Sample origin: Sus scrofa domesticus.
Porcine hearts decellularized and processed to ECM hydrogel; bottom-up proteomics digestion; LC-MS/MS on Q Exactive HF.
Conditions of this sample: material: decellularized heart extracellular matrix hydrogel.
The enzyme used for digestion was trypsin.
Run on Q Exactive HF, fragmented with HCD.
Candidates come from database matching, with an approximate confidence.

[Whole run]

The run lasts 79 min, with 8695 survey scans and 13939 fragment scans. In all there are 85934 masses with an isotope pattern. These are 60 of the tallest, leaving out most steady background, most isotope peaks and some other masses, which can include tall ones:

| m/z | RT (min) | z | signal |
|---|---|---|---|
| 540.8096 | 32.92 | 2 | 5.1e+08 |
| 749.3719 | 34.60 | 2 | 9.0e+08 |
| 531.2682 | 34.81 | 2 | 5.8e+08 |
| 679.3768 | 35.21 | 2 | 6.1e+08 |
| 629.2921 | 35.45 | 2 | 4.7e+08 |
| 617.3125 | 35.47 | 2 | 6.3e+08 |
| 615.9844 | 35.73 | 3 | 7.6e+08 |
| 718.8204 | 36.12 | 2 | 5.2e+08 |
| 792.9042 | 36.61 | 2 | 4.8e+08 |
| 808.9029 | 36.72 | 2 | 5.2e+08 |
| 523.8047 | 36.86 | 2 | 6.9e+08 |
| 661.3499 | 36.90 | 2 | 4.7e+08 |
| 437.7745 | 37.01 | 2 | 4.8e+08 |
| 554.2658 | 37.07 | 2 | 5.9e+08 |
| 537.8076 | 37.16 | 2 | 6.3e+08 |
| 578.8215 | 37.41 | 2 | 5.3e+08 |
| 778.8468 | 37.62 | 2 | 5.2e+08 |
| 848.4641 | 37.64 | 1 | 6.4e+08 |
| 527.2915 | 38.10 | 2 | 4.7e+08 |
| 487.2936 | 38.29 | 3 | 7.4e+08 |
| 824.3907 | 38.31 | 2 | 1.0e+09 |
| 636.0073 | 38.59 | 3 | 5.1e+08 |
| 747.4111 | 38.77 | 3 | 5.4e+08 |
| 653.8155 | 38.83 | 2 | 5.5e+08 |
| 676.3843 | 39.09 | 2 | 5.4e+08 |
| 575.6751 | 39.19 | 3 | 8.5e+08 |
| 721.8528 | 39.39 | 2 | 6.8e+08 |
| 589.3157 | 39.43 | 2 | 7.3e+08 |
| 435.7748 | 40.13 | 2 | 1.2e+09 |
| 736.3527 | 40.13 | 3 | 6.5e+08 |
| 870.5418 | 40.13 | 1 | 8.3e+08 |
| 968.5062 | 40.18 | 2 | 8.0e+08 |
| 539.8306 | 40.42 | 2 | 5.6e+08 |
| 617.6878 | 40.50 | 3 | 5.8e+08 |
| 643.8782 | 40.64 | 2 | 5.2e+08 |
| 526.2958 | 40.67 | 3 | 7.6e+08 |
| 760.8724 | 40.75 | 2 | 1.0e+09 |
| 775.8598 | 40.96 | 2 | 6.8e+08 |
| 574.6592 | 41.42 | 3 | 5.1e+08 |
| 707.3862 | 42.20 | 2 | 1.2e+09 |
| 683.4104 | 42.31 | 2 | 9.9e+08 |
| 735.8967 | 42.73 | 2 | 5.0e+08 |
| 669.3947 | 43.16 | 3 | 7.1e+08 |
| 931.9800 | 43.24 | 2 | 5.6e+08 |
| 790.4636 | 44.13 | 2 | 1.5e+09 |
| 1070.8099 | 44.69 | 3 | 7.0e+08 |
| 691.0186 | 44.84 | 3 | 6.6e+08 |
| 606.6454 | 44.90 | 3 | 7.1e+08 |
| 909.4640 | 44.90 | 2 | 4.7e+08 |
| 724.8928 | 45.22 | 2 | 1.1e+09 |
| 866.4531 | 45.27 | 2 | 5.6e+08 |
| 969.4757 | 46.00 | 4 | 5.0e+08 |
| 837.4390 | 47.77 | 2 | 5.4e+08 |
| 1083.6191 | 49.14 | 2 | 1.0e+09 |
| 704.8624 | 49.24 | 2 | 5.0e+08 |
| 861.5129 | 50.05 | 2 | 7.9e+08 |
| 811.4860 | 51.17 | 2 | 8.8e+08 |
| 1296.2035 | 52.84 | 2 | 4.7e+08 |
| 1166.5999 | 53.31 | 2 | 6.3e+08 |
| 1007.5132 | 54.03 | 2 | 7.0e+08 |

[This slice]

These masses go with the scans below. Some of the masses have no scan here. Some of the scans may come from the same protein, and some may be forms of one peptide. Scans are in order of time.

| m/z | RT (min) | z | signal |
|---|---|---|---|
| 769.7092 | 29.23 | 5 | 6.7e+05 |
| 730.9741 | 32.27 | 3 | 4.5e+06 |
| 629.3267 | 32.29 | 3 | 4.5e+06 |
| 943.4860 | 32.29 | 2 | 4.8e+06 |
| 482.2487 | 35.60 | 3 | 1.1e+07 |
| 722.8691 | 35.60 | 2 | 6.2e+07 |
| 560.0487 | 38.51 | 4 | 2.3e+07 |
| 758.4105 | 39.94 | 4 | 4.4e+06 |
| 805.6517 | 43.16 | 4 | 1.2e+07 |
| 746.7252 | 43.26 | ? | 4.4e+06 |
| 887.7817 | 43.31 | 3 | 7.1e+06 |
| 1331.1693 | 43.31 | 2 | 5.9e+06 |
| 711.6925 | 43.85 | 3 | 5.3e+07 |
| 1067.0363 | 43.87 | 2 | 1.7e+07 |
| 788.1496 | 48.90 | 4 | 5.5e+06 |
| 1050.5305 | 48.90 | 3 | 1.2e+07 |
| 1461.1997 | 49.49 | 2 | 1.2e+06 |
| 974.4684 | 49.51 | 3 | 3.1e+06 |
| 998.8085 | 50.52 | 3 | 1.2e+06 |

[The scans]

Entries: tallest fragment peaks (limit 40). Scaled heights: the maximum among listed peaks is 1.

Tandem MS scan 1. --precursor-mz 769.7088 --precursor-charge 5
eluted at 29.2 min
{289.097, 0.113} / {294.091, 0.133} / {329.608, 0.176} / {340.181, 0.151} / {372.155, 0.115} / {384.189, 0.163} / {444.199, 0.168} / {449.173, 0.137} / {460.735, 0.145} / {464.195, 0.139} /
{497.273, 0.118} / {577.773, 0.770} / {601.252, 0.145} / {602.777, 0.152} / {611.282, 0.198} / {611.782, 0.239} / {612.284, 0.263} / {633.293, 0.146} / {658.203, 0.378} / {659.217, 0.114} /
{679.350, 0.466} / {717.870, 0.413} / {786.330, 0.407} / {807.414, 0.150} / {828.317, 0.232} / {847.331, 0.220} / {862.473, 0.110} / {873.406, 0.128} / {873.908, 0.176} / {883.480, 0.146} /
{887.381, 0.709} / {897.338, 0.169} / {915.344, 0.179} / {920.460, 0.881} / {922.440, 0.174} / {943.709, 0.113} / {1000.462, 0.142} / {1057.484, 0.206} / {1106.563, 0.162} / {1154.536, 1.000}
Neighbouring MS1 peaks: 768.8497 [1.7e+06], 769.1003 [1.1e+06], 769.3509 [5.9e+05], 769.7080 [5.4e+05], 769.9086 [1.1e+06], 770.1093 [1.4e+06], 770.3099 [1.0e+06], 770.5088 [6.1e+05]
Peak labels: 464.20 -> y3 +C[Carbamidomethyl]ER; 601.25 -> y4 +H; 786.33 -> y6 +GQ; 887.38 -> y7 +T; 444.20 -> y7^2; 1000.46 -> y8 +I; 1057.48 -> y9 +G; 1154.54 -> y10 +P; 577.77 -> y10^2; 943.71 -> y24^3; 294.09 -> b4^2; 658.20 -> b5 +A; 329.61 -> b5^2; 828.32 -> b7 +LG; 915.34 -> b8 +S; 633.29 -> y11-NH3^2; 897.34 -> b8-H2O; 449.17 -> b8-H2O^2; 289.10 -> internal QC[Carbamidomethyl]
Assignment: C[Carbamidomethyl]EC[Carbamidomethyl]HALGSTN[Deamidated]GQC[Carbamidomethyl]DVHTGQC[Carbamidomethyl]EC[Carbamidomethyl]QPGITGQHC[Carbamidomethyl]ER, 70%; else C[Carbamidomethyl]EC[Carbamidomethyl]HALGSTNGQC[Carbamidomethyl]DVHTGQC[Carbamidomethyl]EC[Carbamidomethyl]Q[Deamidated]PGITGQHC[Carbamidomethyl]ER, 5%; else C[Carbamidomethyl]EC[Carbamidomethyl]HALGSTNGQ[Deamidated]C[Carbamidomethyl]DVHTGQC[Carbamidomethyl]EC[Carbamidomethyl]QPGITGQHC[Carbamidomethyl]ER, 5%; else C[Carbamidomethyl]EC[Carbamidomethyl]HALGSTNGQC[Carbamidomethyl]DVHTGQ[Deamidated]C[Carbamidomethyl]EC[Carbamidomethyl]QPGITGQHC[Carbamidomethyl]ER, 5%
Positional isomers that this scan does not fully resolve.

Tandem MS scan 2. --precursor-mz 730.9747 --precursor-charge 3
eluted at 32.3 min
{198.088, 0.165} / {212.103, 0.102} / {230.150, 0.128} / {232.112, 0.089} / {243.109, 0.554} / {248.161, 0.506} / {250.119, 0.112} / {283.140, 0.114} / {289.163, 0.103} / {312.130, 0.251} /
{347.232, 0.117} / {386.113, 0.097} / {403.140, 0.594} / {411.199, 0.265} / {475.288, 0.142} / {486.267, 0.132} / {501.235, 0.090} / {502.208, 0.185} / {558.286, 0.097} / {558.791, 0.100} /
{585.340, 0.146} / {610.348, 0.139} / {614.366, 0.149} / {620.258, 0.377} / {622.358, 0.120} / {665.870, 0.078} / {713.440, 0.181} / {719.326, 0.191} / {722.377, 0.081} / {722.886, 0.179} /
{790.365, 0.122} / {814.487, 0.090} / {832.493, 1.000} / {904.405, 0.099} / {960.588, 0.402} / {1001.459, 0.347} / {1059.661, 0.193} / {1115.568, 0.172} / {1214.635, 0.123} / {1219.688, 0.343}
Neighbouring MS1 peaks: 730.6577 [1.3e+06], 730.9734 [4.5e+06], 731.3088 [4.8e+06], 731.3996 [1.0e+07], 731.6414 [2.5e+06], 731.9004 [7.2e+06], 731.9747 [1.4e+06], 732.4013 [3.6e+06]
Peak labels: 289.16 -> y2 +NR; 620.26 -> y5 +GNC[Carbamidomethyl]; 719.33 -> y6 +V; 790.37 -> y7 +A; 904.41 -> y8 +N; 1001.46 -> y9 +P; 501.24 -> y9^2
Assignment: [Carbamidomethyl]-LC[Carbamidomethyl]QC[Carbamidomethyl]NDNIDPNAVGNC[Carbamidomethyl]NR, 35%

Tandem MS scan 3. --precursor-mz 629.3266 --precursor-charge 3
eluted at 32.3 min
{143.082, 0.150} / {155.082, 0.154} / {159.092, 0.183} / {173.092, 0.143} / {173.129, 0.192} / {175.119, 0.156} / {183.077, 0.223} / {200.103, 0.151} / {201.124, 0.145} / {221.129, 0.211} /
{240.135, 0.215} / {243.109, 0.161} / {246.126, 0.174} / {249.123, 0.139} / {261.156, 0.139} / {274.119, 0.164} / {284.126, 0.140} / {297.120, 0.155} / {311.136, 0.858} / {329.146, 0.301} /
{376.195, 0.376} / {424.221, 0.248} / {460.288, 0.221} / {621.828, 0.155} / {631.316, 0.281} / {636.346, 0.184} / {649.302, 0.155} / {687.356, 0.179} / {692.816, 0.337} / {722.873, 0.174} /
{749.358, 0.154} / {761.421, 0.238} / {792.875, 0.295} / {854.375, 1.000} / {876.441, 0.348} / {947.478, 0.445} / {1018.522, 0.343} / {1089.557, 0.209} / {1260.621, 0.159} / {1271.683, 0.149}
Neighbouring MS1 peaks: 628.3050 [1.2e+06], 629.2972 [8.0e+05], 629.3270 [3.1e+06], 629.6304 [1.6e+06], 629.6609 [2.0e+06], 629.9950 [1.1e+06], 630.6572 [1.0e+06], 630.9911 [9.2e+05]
Peak labels: 261.16 -> y2 +NK; 460.29 -> y4 +AK; 761.42 -> y7 +ATE; 876.44 -> y8 +D; 947.48 -> y9 +A; 1018.52 -> y10 +A; 1089.56 -> y11 +A; 1260.62 -> y13 +GN; 687.36 -> y14^2 +L; 722.87 -> y15^2 +A; 329.15 -> b3 +EAQ; 183.08 -> b2-H2O; 311.14 -> b3-H2O; 424.22 -> b4-H2O; 173.09 -> a2; 143.08 -> internal AA; 200.10 -> internal AQ; 243.11 -> internal GNA
Assignment: EAQLALGNAAADATEAKNK, 99%

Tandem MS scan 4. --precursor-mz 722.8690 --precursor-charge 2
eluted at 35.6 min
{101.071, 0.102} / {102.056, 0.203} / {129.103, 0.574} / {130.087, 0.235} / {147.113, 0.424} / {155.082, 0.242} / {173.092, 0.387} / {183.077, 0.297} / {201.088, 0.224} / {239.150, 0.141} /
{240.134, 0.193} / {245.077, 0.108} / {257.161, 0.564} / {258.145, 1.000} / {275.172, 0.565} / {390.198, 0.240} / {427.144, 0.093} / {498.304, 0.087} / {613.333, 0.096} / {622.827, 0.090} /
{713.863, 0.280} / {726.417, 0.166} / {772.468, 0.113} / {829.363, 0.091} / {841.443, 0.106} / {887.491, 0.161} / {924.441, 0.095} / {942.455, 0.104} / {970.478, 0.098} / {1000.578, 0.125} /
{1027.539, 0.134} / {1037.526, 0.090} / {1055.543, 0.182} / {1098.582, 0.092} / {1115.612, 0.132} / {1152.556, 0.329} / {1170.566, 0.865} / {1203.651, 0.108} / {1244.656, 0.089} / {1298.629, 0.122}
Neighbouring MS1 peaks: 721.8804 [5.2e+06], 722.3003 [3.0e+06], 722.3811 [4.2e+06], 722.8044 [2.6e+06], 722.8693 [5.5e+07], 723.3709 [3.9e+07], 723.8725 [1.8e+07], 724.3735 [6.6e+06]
Peak labels: 147.11 -> y1 +K; 275.17 -> y2 +Q; 390.20 -> y3 +D; 772.47 -> y6 +RLI; 887.49 -> y7 +D; 1000.58 -> y8 +L; 1115.61 -> y9 +D; 1244.66 -> y10 +E; 622.83 -> y10^2; 201.09 -> b2 +EA; 829.36 -> b7; 942.46 -> b8 +L; 1055.54 -> b9 +I; 1170.57 -> b10 +D; 1298.63 -> b11 +Q; 129.10 -> y1-H2O; 130.09 -> y1-NH3; 257.16 -> y2-H2O; 258.15 -> y2-NH3; 1098.58 -> y9-NH3; 183.08 -> b2-H2O; 427.14 -> b4-H2O; 924.44 -> b8-H2O; 1037.53 -> b9-H2O; 1152.56 -> b10-H2O; 102.06 -> a1; 173.09 -> a2; 1027.54 -> a9; 713.86 -> p-H2O^2; 245.08 -> internal ED; 498.30 -> internal LDRL; 101.07 -> imm Q
Assignment: EAEDLDRLIDQK, 99%

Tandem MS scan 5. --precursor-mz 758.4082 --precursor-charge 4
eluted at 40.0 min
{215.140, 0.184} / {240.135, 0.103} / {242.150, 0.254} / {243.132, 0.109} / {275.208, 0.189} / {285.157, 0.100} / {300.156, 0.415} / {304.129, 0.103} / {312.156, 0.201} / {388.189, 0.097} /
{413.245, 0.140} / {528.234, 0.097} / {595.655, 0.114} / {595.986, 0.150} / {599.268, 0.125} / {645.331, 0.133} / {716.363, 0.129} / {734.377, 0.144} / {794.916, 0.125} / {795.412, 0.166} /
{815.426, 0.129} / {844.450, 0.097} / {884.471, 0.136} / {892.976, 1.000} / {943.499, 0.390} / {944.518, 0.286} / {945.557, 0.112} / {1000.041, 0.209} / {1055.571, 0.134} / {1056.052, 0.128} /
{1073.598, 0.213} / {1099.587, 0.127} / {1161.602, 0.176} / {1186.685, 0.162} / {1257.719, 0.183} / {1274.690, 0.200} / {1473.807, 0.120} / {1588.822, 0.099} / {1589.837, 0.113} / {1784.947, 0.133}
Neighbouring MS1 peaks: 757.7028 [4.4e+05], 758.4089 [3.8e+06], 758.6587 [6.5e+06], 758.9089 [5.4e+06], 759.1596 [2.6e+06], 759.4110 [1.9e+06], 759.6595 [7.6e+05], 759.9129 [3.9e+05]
Peak labels: 275.21 -> y2 +KK; 1073.60 -> y9; 1186.69 -> y10 +L; 1257.72 -> y11 +A; 1473.81 -> y13 +SE; 1588.82 -> y14 +D; 794.92 -> y14^2; 844.45 -> y15^2 +V; 1784.95 -> y16 +P; 892.98 -> y16^2; 595.66 -> y16^3; 943.50 -> y17^2 +T; 1000.04 -> y18^2 +L; 1099.59 -> y20^2 +AQ; 300.16 -> b3 +AVE; 413.25 -> b4 +I; 734.38 -> b7 +YAS; 884.47 -> y16-NH3^2; 716.36 -> b7-H2O; 815.43 -> b8-H2O; 215.14 -> internal LT; 242.15 -> internal QL; 312.16 -> internal PVD; 528.23 -> internal PVDSE; 599.27 -> internal PVDSEA; 595.99 -> y16^3 iso1; 795.41 -> y14^2 iso1; 1589.84 -> y14 iso1
Assignment: AVEIYASVAQLTPVDSEALENEANKIKK, 99%

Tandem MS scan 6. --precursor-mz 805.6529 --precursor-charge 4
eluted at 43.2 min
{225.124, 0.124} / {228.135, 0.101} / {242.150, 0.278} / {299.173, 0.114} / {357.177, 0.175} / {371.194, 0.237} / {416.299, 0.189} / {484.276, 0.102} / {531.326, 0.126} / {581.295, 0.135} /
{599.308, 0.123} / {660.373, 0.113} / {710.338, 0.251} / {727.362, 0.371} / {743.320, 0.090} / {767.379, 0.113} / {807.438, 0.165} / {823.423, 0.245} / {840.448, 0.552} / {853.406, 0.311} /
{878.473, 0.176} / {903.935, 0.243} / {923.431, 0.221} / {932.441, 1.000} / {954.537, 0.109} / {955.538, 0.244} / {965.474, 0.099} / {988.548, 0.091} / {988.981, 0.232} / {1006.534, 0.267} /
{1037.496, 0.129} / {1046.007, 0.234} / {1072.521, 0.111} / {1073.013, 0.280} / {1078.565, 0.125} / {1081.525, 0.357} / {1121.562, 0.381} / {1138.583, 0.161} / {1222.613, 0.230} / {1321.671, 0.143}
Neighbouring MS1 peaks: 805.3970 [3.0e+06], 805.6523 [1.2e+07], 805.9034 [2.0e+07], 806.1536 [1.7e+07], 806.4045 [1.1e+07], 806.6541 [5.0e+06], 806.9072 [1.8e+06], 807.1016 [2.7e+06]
Peak labels: nothing assigned
Assignment: no peptide assigned

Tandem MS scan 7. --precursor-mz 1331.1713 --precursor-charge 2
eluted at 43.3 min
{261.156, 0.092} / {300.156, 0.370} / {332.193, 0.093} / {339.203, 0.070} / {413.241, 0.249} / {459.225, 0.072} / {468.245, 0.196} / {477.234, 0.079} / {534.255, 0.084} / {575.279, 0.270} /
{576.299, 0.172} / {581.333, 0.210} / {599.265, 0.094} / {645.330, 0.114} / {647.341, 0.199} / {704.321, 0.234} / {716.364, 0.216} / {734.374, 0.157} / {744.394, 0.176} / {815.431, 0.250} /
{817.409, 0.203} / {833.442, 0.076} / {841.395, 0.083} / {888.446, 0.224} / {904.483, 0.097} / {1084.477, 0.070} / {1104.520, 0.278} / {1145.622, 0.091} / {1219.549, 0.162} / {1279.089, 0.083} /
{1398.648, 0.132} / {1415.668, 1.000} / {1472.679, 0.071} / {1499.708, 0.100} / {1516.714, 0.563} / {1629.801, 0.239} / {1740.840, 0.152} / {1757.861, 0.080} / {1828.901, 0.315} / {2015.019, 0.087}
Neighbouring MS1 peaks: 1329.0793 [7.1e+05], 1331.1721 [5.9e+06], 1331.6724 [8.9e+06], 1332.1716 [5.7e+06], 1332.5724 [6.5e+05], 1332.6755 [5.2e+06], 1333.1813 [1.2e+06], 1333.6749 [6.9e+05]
Against scan 5, this peptide measures about 369.28 Da lighter. Shared peaks include that scan's b3, b4 and b7. Shifted by that mass: scan 5's y9 to 704.32 (y6 here), y10 to 817.41 (y7 here), y11 to 888.45 (y8 here), y13 to 1104.52 (y10 here), y14 to 1219.55 (y11 here).
Peak labels: 261.16 -> y2 +NK; 332.19 -> y3 +A; 575.28 -> y5 +NE; 704.32 -> y6 +E; 817.41 -> y7 +L; 888.45 -> y8 +A; 1104.52 -> y10 +SE; 1219.55 -> y11 +D; 1415.67 -> y13 +PV; 1516.71 -> y14 +T; 1629.80 -> y15 +L; 1757.86 -> y16 +Q; 1828.90 -> y17 +A; 300.16 -> b3 +AVE; 413.24 -> b4 +I; 576.30 -> b5 +Y; 647.34 -> b6 +A; 734.37 -> b7 +S; 833.44 -> b8 +V; 904.48 -> b9 +A; 1145.62 -> b11 +QL; 1398.65 -> y13-NH3; 1740.84 -> y16-NH3; 716.36 -> b7-H2O; 815.43 -> b8-H2O; 477.23 -> internal EIYA; 599.27 -> internal PVDSEA
Assignment: AVEIYASVAQLTPVDSEALENEANK, 99%

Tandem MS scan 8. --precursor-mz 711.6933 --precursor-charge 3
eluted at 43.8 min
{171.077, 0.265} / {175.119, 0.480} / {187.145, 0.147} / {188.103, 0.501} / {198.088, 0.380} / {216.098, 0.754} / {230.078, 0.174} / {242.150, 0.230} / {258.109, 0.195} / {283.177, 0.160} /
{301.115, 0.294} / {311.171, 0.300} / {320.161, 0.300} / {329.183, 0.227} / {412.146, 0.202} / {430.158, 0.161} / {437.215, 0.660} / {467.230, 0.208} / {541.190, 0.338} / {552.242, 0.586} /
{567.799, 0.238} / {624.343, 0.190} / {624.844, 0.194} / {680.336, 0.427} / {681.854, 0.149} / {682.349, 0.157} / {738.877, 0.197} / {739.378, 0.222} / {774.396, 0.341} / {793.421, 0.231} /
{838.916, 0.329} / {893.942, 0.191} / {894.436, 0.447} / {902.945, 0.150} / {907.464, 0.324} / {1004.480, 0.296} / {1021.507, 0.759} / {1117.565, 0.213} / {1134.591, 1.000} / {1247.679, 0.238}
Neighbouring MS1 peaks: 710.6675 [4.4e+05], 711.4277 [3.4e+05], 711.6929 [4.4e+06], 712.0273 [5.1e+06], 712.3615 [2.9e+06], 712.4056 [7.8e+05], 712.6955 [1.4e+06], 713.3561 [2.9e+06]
Peak labels: 175.12 -> y1 +R; 437.22 -> y3 +FD; 552.24 -> y4 +D; 680.34 -> y5 +K; 793.42 -> y6 +L; 907.46 -> y7 +N; 1021.51 -> y8 +N; 1134.59 -> y9 +L; 567.80 -> y9^2; 1247.68 -> y10 +I; 624.34 -> y10^2; 681.85 -> y11^2 +D; 738.88 -> y12^2 +N; 774.40 -> y13^2 +A; 838.92 -> y14^2 +E; 902.95 -> y15^2 +Q; 216.10 -> b2 +NT; 329.18 -> b3 +L; 1004.48 -> y8-NH3; 1117.57 -> y9-NH3; 893.94 -> y15-H2O^2; 894.44 -> y15-NH3^2; 198.09 -> b2-H2O; 311.17 -> b3-H2O; 188.10 -> a2; 230.08 -> internal ND; 242.15 -> internal LQ; 258.11 -> internal QE; 301.12 -> internal AND; 430.16 -> internal EAND; 624.84 -> y10^2 iso1; 739.38 -> y12^2 iso1
Assignment: NTLQEANDILNNLKDFDR, 99%

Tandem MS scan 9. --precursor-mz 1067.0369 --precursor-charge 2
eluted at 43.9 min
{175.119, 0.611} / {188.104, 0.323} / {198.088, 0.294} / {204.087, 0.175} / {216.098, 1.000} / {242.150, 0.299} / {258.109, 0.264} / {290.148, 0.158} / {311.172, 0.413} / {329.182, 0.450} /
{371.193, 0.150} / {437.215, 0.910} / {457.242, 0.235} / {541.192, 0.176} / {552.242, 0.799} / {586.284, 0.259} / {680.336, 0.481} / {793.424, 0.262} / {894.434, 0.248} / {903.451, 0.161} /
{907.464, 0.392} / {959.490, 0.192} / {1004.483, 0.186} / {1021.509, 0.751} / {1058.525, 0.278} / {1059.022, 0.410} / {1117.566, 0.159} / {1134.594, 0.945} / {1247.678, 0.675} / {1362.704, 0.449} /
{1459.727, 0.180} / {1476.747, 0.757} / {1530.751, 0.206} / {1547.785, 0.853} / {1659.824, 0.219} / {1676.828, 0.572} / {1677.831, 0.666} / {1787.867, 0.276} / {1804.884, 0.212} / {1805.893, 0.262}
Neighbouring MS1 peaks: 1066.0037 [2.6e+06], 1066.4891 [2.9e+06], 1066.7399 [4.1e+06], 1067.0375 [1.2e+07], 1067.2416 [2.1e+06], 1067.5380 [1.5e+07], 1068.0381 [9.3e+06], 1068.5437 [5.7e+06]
Same neutral mass as scan 8, at another charge and at about the same time. The peaks in common include that scan's y3, y4, y5, y6, y7, y8, y9 and y10.
Peak labels: 175.12 -> y1 +R; 290.15 -> y2 +D; 437.22 -> y3 +F; 552.24 -> y4 +D; 680.34 -> y5 +K; 793.42 -> y6 +L; 907.46 -> y7 +N; 1021.51 -> y8 +N; 1134.59 -> y9 +L; 1247.68 -> y10 +I; 1362.70 -> y11 +D; 1476.75 -> y12 +N; 1547.79 -> y13 +A; 1676.83 -> y14 +E; 1804.88 -> y15 +Q; 959.49 -> y16^2 +L; 216.10 -> b2 +NT; 329.18 -> b3 +L; 457.24 -> b4 +Q; 586.28 -> b5 +E; 1004.48 -> y8-NH3; 1117.57 -> y9-NH3; 1459.73 -> y12-NH3; 1530.75 -> y13-NH3; 1787.87 -> y15-NH3; 894.43 -> y15-NH3^2; 198.09 -> b2-H2O; 311.17 -> b3-H2O; 188.10 -> a2; 1058.53 -> p-NH3^2; 242.15 -> internal LQ; 258.11 -> internal QE; 371.19 -> internal LQE; 1059.02 -> p-NH3^2 iso1; 1677.83 -> y14 iso1; 1805.89 -> y15 iso1
Assignment: NTLQEANDILNNLKDFDR, 99%

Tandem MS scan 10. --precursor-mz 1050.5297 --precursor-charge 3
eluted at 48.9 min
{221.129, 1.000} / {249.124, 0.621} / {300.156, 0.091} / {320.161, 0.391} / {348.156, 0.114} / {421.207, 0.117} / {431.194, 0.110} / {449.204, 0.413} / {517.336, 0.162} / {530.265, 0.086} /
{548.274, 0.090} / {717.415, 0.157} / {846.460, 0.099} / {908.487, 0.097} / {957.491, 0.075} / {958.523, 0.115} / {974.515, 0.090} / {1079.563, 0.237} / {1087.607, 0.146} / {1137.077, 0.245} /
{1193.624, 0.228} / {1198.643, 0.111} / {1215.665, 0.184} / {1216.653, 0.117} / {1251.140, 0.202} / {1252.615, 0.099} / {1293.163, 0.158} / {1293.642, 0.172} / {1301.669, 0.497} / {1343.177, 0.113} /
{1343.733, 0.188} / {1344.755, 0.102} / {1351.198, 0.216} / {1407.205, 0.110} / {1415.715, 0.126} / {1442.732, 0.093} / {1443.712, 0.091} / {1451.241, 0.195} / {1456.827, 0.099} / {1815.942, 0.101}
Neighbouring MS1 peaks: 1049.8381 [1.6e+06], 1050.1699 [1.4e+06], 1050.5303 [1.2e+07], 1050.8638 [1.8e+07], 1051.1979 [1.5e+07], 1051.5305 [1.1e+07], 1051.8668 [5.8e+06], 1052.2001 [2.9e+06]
Peak labels: 517.34 -> y4; 717.42 -> y6 +AE; 846.46 -> y7 +E; 974.52 -> y8 +Q; 1087.61 -> y9 +L; 1215.67 -> y10 +Q; 1456.83 -> y12 +LK; 908.49 -> y15^2 +NNM; 1079.56 -> y18^2 +NEV; 1137.08 -> y19^2 +D; 1193.62 -> y20^2 +L; 1251.14 -> y21^2 +D; 1301.67 -> y22^2 +T; 1351.20 -> y23^2 +V; 1415.72 -> y24^2 +E; 1451.24 -> y25^2 +A; 249.12 -> b2 +TF; 320.16 -> b3 +A; 449.20 -> b4 +E; 548.27 -> b5 +V; 1252.62 -> b22^2; 957.49 -> y8-NH3; 1198.64 -> y10-NH3; 1293.16 -> y22-NH3^2; 1407.21 -> y24-NH3^2; 1442.73 -> y25-NH3^2; 431.19 -> b4-H2O; 530.27 -> b5-H2O; 221.13 -> a2; 421.21 -> a4; 300.16 -> internal AEV; 348.16 -> internal FAE
Assignment: TFAEVTDLDNEVNNMLKQLQEAEKELK, 99%

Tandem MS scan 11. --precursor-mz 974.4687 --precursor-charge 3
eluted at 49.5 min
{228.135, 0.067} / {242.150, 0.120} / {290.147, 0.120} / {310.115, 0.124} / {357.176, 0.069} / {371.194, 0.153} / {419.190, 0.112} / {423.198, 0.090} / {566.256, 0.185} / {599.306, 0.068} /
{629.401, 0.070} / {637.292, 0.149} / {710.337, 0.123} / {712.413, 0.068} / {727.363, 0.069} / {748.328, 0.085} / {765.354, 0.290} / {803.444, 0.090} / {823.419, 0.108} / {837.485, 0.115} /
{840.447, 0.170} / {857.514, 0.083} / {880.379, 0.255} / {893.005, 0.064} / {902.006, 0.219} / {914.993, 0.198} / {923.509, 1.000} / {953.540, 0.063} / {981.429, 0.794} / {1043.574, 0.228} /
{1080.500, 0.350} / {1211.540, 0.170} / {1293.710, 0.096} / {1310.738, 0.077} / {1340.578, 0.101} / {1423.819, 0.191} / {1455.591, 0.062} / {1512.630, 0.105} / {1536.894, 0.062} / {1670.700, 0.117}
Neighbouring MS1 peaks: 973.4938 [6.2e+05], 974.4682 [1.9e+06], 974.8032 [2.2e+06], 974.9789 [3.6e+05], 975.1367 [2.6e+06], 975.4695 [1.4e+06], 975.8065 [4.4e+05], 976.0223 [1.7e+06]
Peak labels: 290.15 -> y2 +DR; 419.19 -> y3 +E; 566.26 -> y4 +F; 637.29 -> y5 +A; 765.35 -> y6 +Q; 880.38 -> y7 +D; 981.43 -> y8 +T; 1080.50 -> y9 +V; 1211.54 -> y10 +M; 1340.58 -> y11 +E; 1512.63 -> y13 +GD; 1670.70 -> y15 +GT; 242.15 -> b2 +LQ; 371.19 -> b3 +E; 727.36 -> b6 +LEN; 840.45 -> b7 +L; 953.54 -> b8 +I; 748.33 -> y6-NH3; 710.34 -> b6-NH3; 823.42 -> b7-NH3; 228.14 -> internal NL; 357.18 -> internal LEN
Assignment: LQELENLIANLGTGDEMVTDQAFEDR, 99%

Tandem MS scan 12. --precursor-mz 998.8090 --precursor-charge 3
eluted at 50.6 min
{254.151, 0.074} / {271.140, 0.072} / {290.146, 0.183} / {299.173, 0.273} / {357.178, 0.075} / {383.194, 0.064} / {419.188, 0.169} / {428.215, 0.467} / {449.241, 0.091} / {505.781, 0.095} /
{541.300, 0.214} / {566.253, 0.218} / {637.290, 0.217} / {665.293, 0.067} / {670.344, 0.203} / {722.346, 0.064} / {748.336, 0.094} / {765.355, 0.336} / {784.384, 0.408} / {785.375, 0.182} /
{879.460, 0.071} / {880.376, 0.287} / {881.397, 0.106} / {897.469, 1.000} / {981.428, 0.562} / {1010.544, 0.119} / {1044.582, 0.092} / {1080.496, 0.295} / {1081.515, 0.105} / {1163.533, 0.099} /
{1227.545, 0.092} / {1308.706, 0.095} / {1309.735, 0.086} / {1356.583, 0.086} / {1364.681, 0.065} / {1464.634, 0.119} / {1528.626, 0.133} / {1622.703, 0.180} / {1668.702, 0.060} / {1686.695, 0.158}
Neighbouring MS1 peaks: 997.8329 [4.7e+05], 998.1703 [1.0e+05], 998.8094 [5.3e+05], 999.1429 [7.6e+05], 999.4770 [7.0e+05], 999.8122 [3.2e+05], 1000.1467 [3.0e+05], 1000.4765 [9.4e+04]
Compared with scan 11, this peptide measures about 73.02 Da heavier. The peaks in common include scan 11's y2, y3, y4, y5, y6, y7, y8 and y9.
Peak labels: 290.15 -> y2 +DR; 419.19 -> y3 +E; 566.25 -> y4 +F; 637.29 -> y5 +A; 765.36 -> y6 +Q; 880.38 -> y7 +D; 981.43 -> y8 +T; 1080.50 -> y9 +V; 1227.55 -> y10 +M[Oxidation]; 1356.58 -> y11 +E; 1528.63 -> y13 +GD; 1686.70 -> y15 +GT; 299.17 -> b2 +[Carbamidomethyl]-LQ; 428.22 -> b3 +E; 541.30 -> b4 +L; 670.34 -> b5 +E; 784.38 -> b6 +N; 897.47 -> b7 +L; 1010.54 -> b8 +I; 1308.71 -> b11 +ANL; 748.34 -> y6-NH3; 1163.53 -> y10-CH4SO; 1464.63 -> y13-CH4SO; 1622.70 -> y15-CH4SO; 1668.70 -> y15-H2O; 879.46 -> b7-H2O; 357.18 -> internal LEN
Assignment: [Carbamidomethyl]-LQELENLIANLGTGDEM[Oxidation]VTDQAFEDR, 75%

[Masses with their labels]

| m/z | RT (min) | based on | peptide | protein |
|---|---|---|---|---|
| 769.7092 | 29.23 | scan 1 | C[Carbamidomethyl]EC[Carbamidomethyl]HALGSTN[Deamidated]GQC[Carbamidomethyl]DVHTGQC[Carbamidomethyl]EC[Carbamidomethyl]QPGITGQHC[Carbamidomethyl]ER (site uncertain) | LAMC1 |
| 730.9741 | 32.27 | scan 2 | [Carbamidomethyl]-LC[Carbamidomethyl]QC[Carbamidomethyl]NDNIDPNAVGNC[Carbamidomethyl]NR (only a guess) | LAMC1, if the peptide is right |
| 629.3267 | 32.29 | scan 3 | EAQLALGNAAADATEAKNK | LAMC1 |
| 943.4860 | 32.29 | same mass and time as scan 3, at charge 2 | EAQLALGNAAADATEAKNK | LAMC1 |
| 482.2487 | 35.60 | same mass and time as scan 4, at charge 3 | EAEDLDRLIDQK | LAMC1 |
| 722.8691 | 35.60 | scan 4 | EAEDLDRLIDQK | LAMC1 |
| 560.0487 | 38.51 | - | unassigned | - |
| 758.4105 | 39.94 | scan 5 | AVEIYASVAQLTPVDSEALENEANKIKK | LAMC1 |
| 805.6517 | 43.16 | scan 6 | unassigned | - |
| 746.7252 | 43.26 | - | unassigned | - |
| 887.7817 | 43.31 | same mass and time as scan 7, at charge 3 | AVEIYASVAQLTPVDSEALENEANK | LAMC1 |
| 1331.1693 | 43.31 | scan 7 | AVEIYASVAQLTPVDSEALENEANK | LAMC1 |
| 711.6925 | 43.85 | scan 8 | NTLQEANDILNNLKDFDR | LAMC1 |
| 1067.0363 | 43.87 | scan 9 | NTLQEANDILNNLKDFDR | LAMC1 |
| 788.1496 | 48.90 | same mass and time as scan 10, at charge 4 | TFAEVTDLDNEVNNMLKQLQEAEKELK | LAMC1 |
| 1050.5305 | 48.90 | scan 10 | TFAEVTDLDNEVNNMLKQLQEAEKELK | LAMC1 |
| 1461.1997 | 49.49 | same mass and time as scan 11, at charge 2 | LQELENLIANLGTGDEMVTDQAFEDR | LAMC1 |
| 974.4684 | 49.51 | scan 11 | LQELENLIANLGTGDEMVTDQAFEDR | LAMC1 |
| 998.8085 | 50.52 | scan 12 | [Carbamidomethyl]-LQELENLIANLGTGDEM[Oxidation]VTDQAFEDR (uncertain) | LAMC1, if the peptide is right |

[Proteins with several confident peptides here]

- Scans 1, 3, 4, 5, 7, 8, 9, 10 and 11: 8 peptides of Laminin subunit gamma-1 (LAMC1, A0A8D0REQ7). These scans cover residues 934-966, 1048-1073, 1263-1302, 1357-1374, 1406-1424 and 1449-1475 of its 1608 residues. Scans 2 and 12 may belong here too.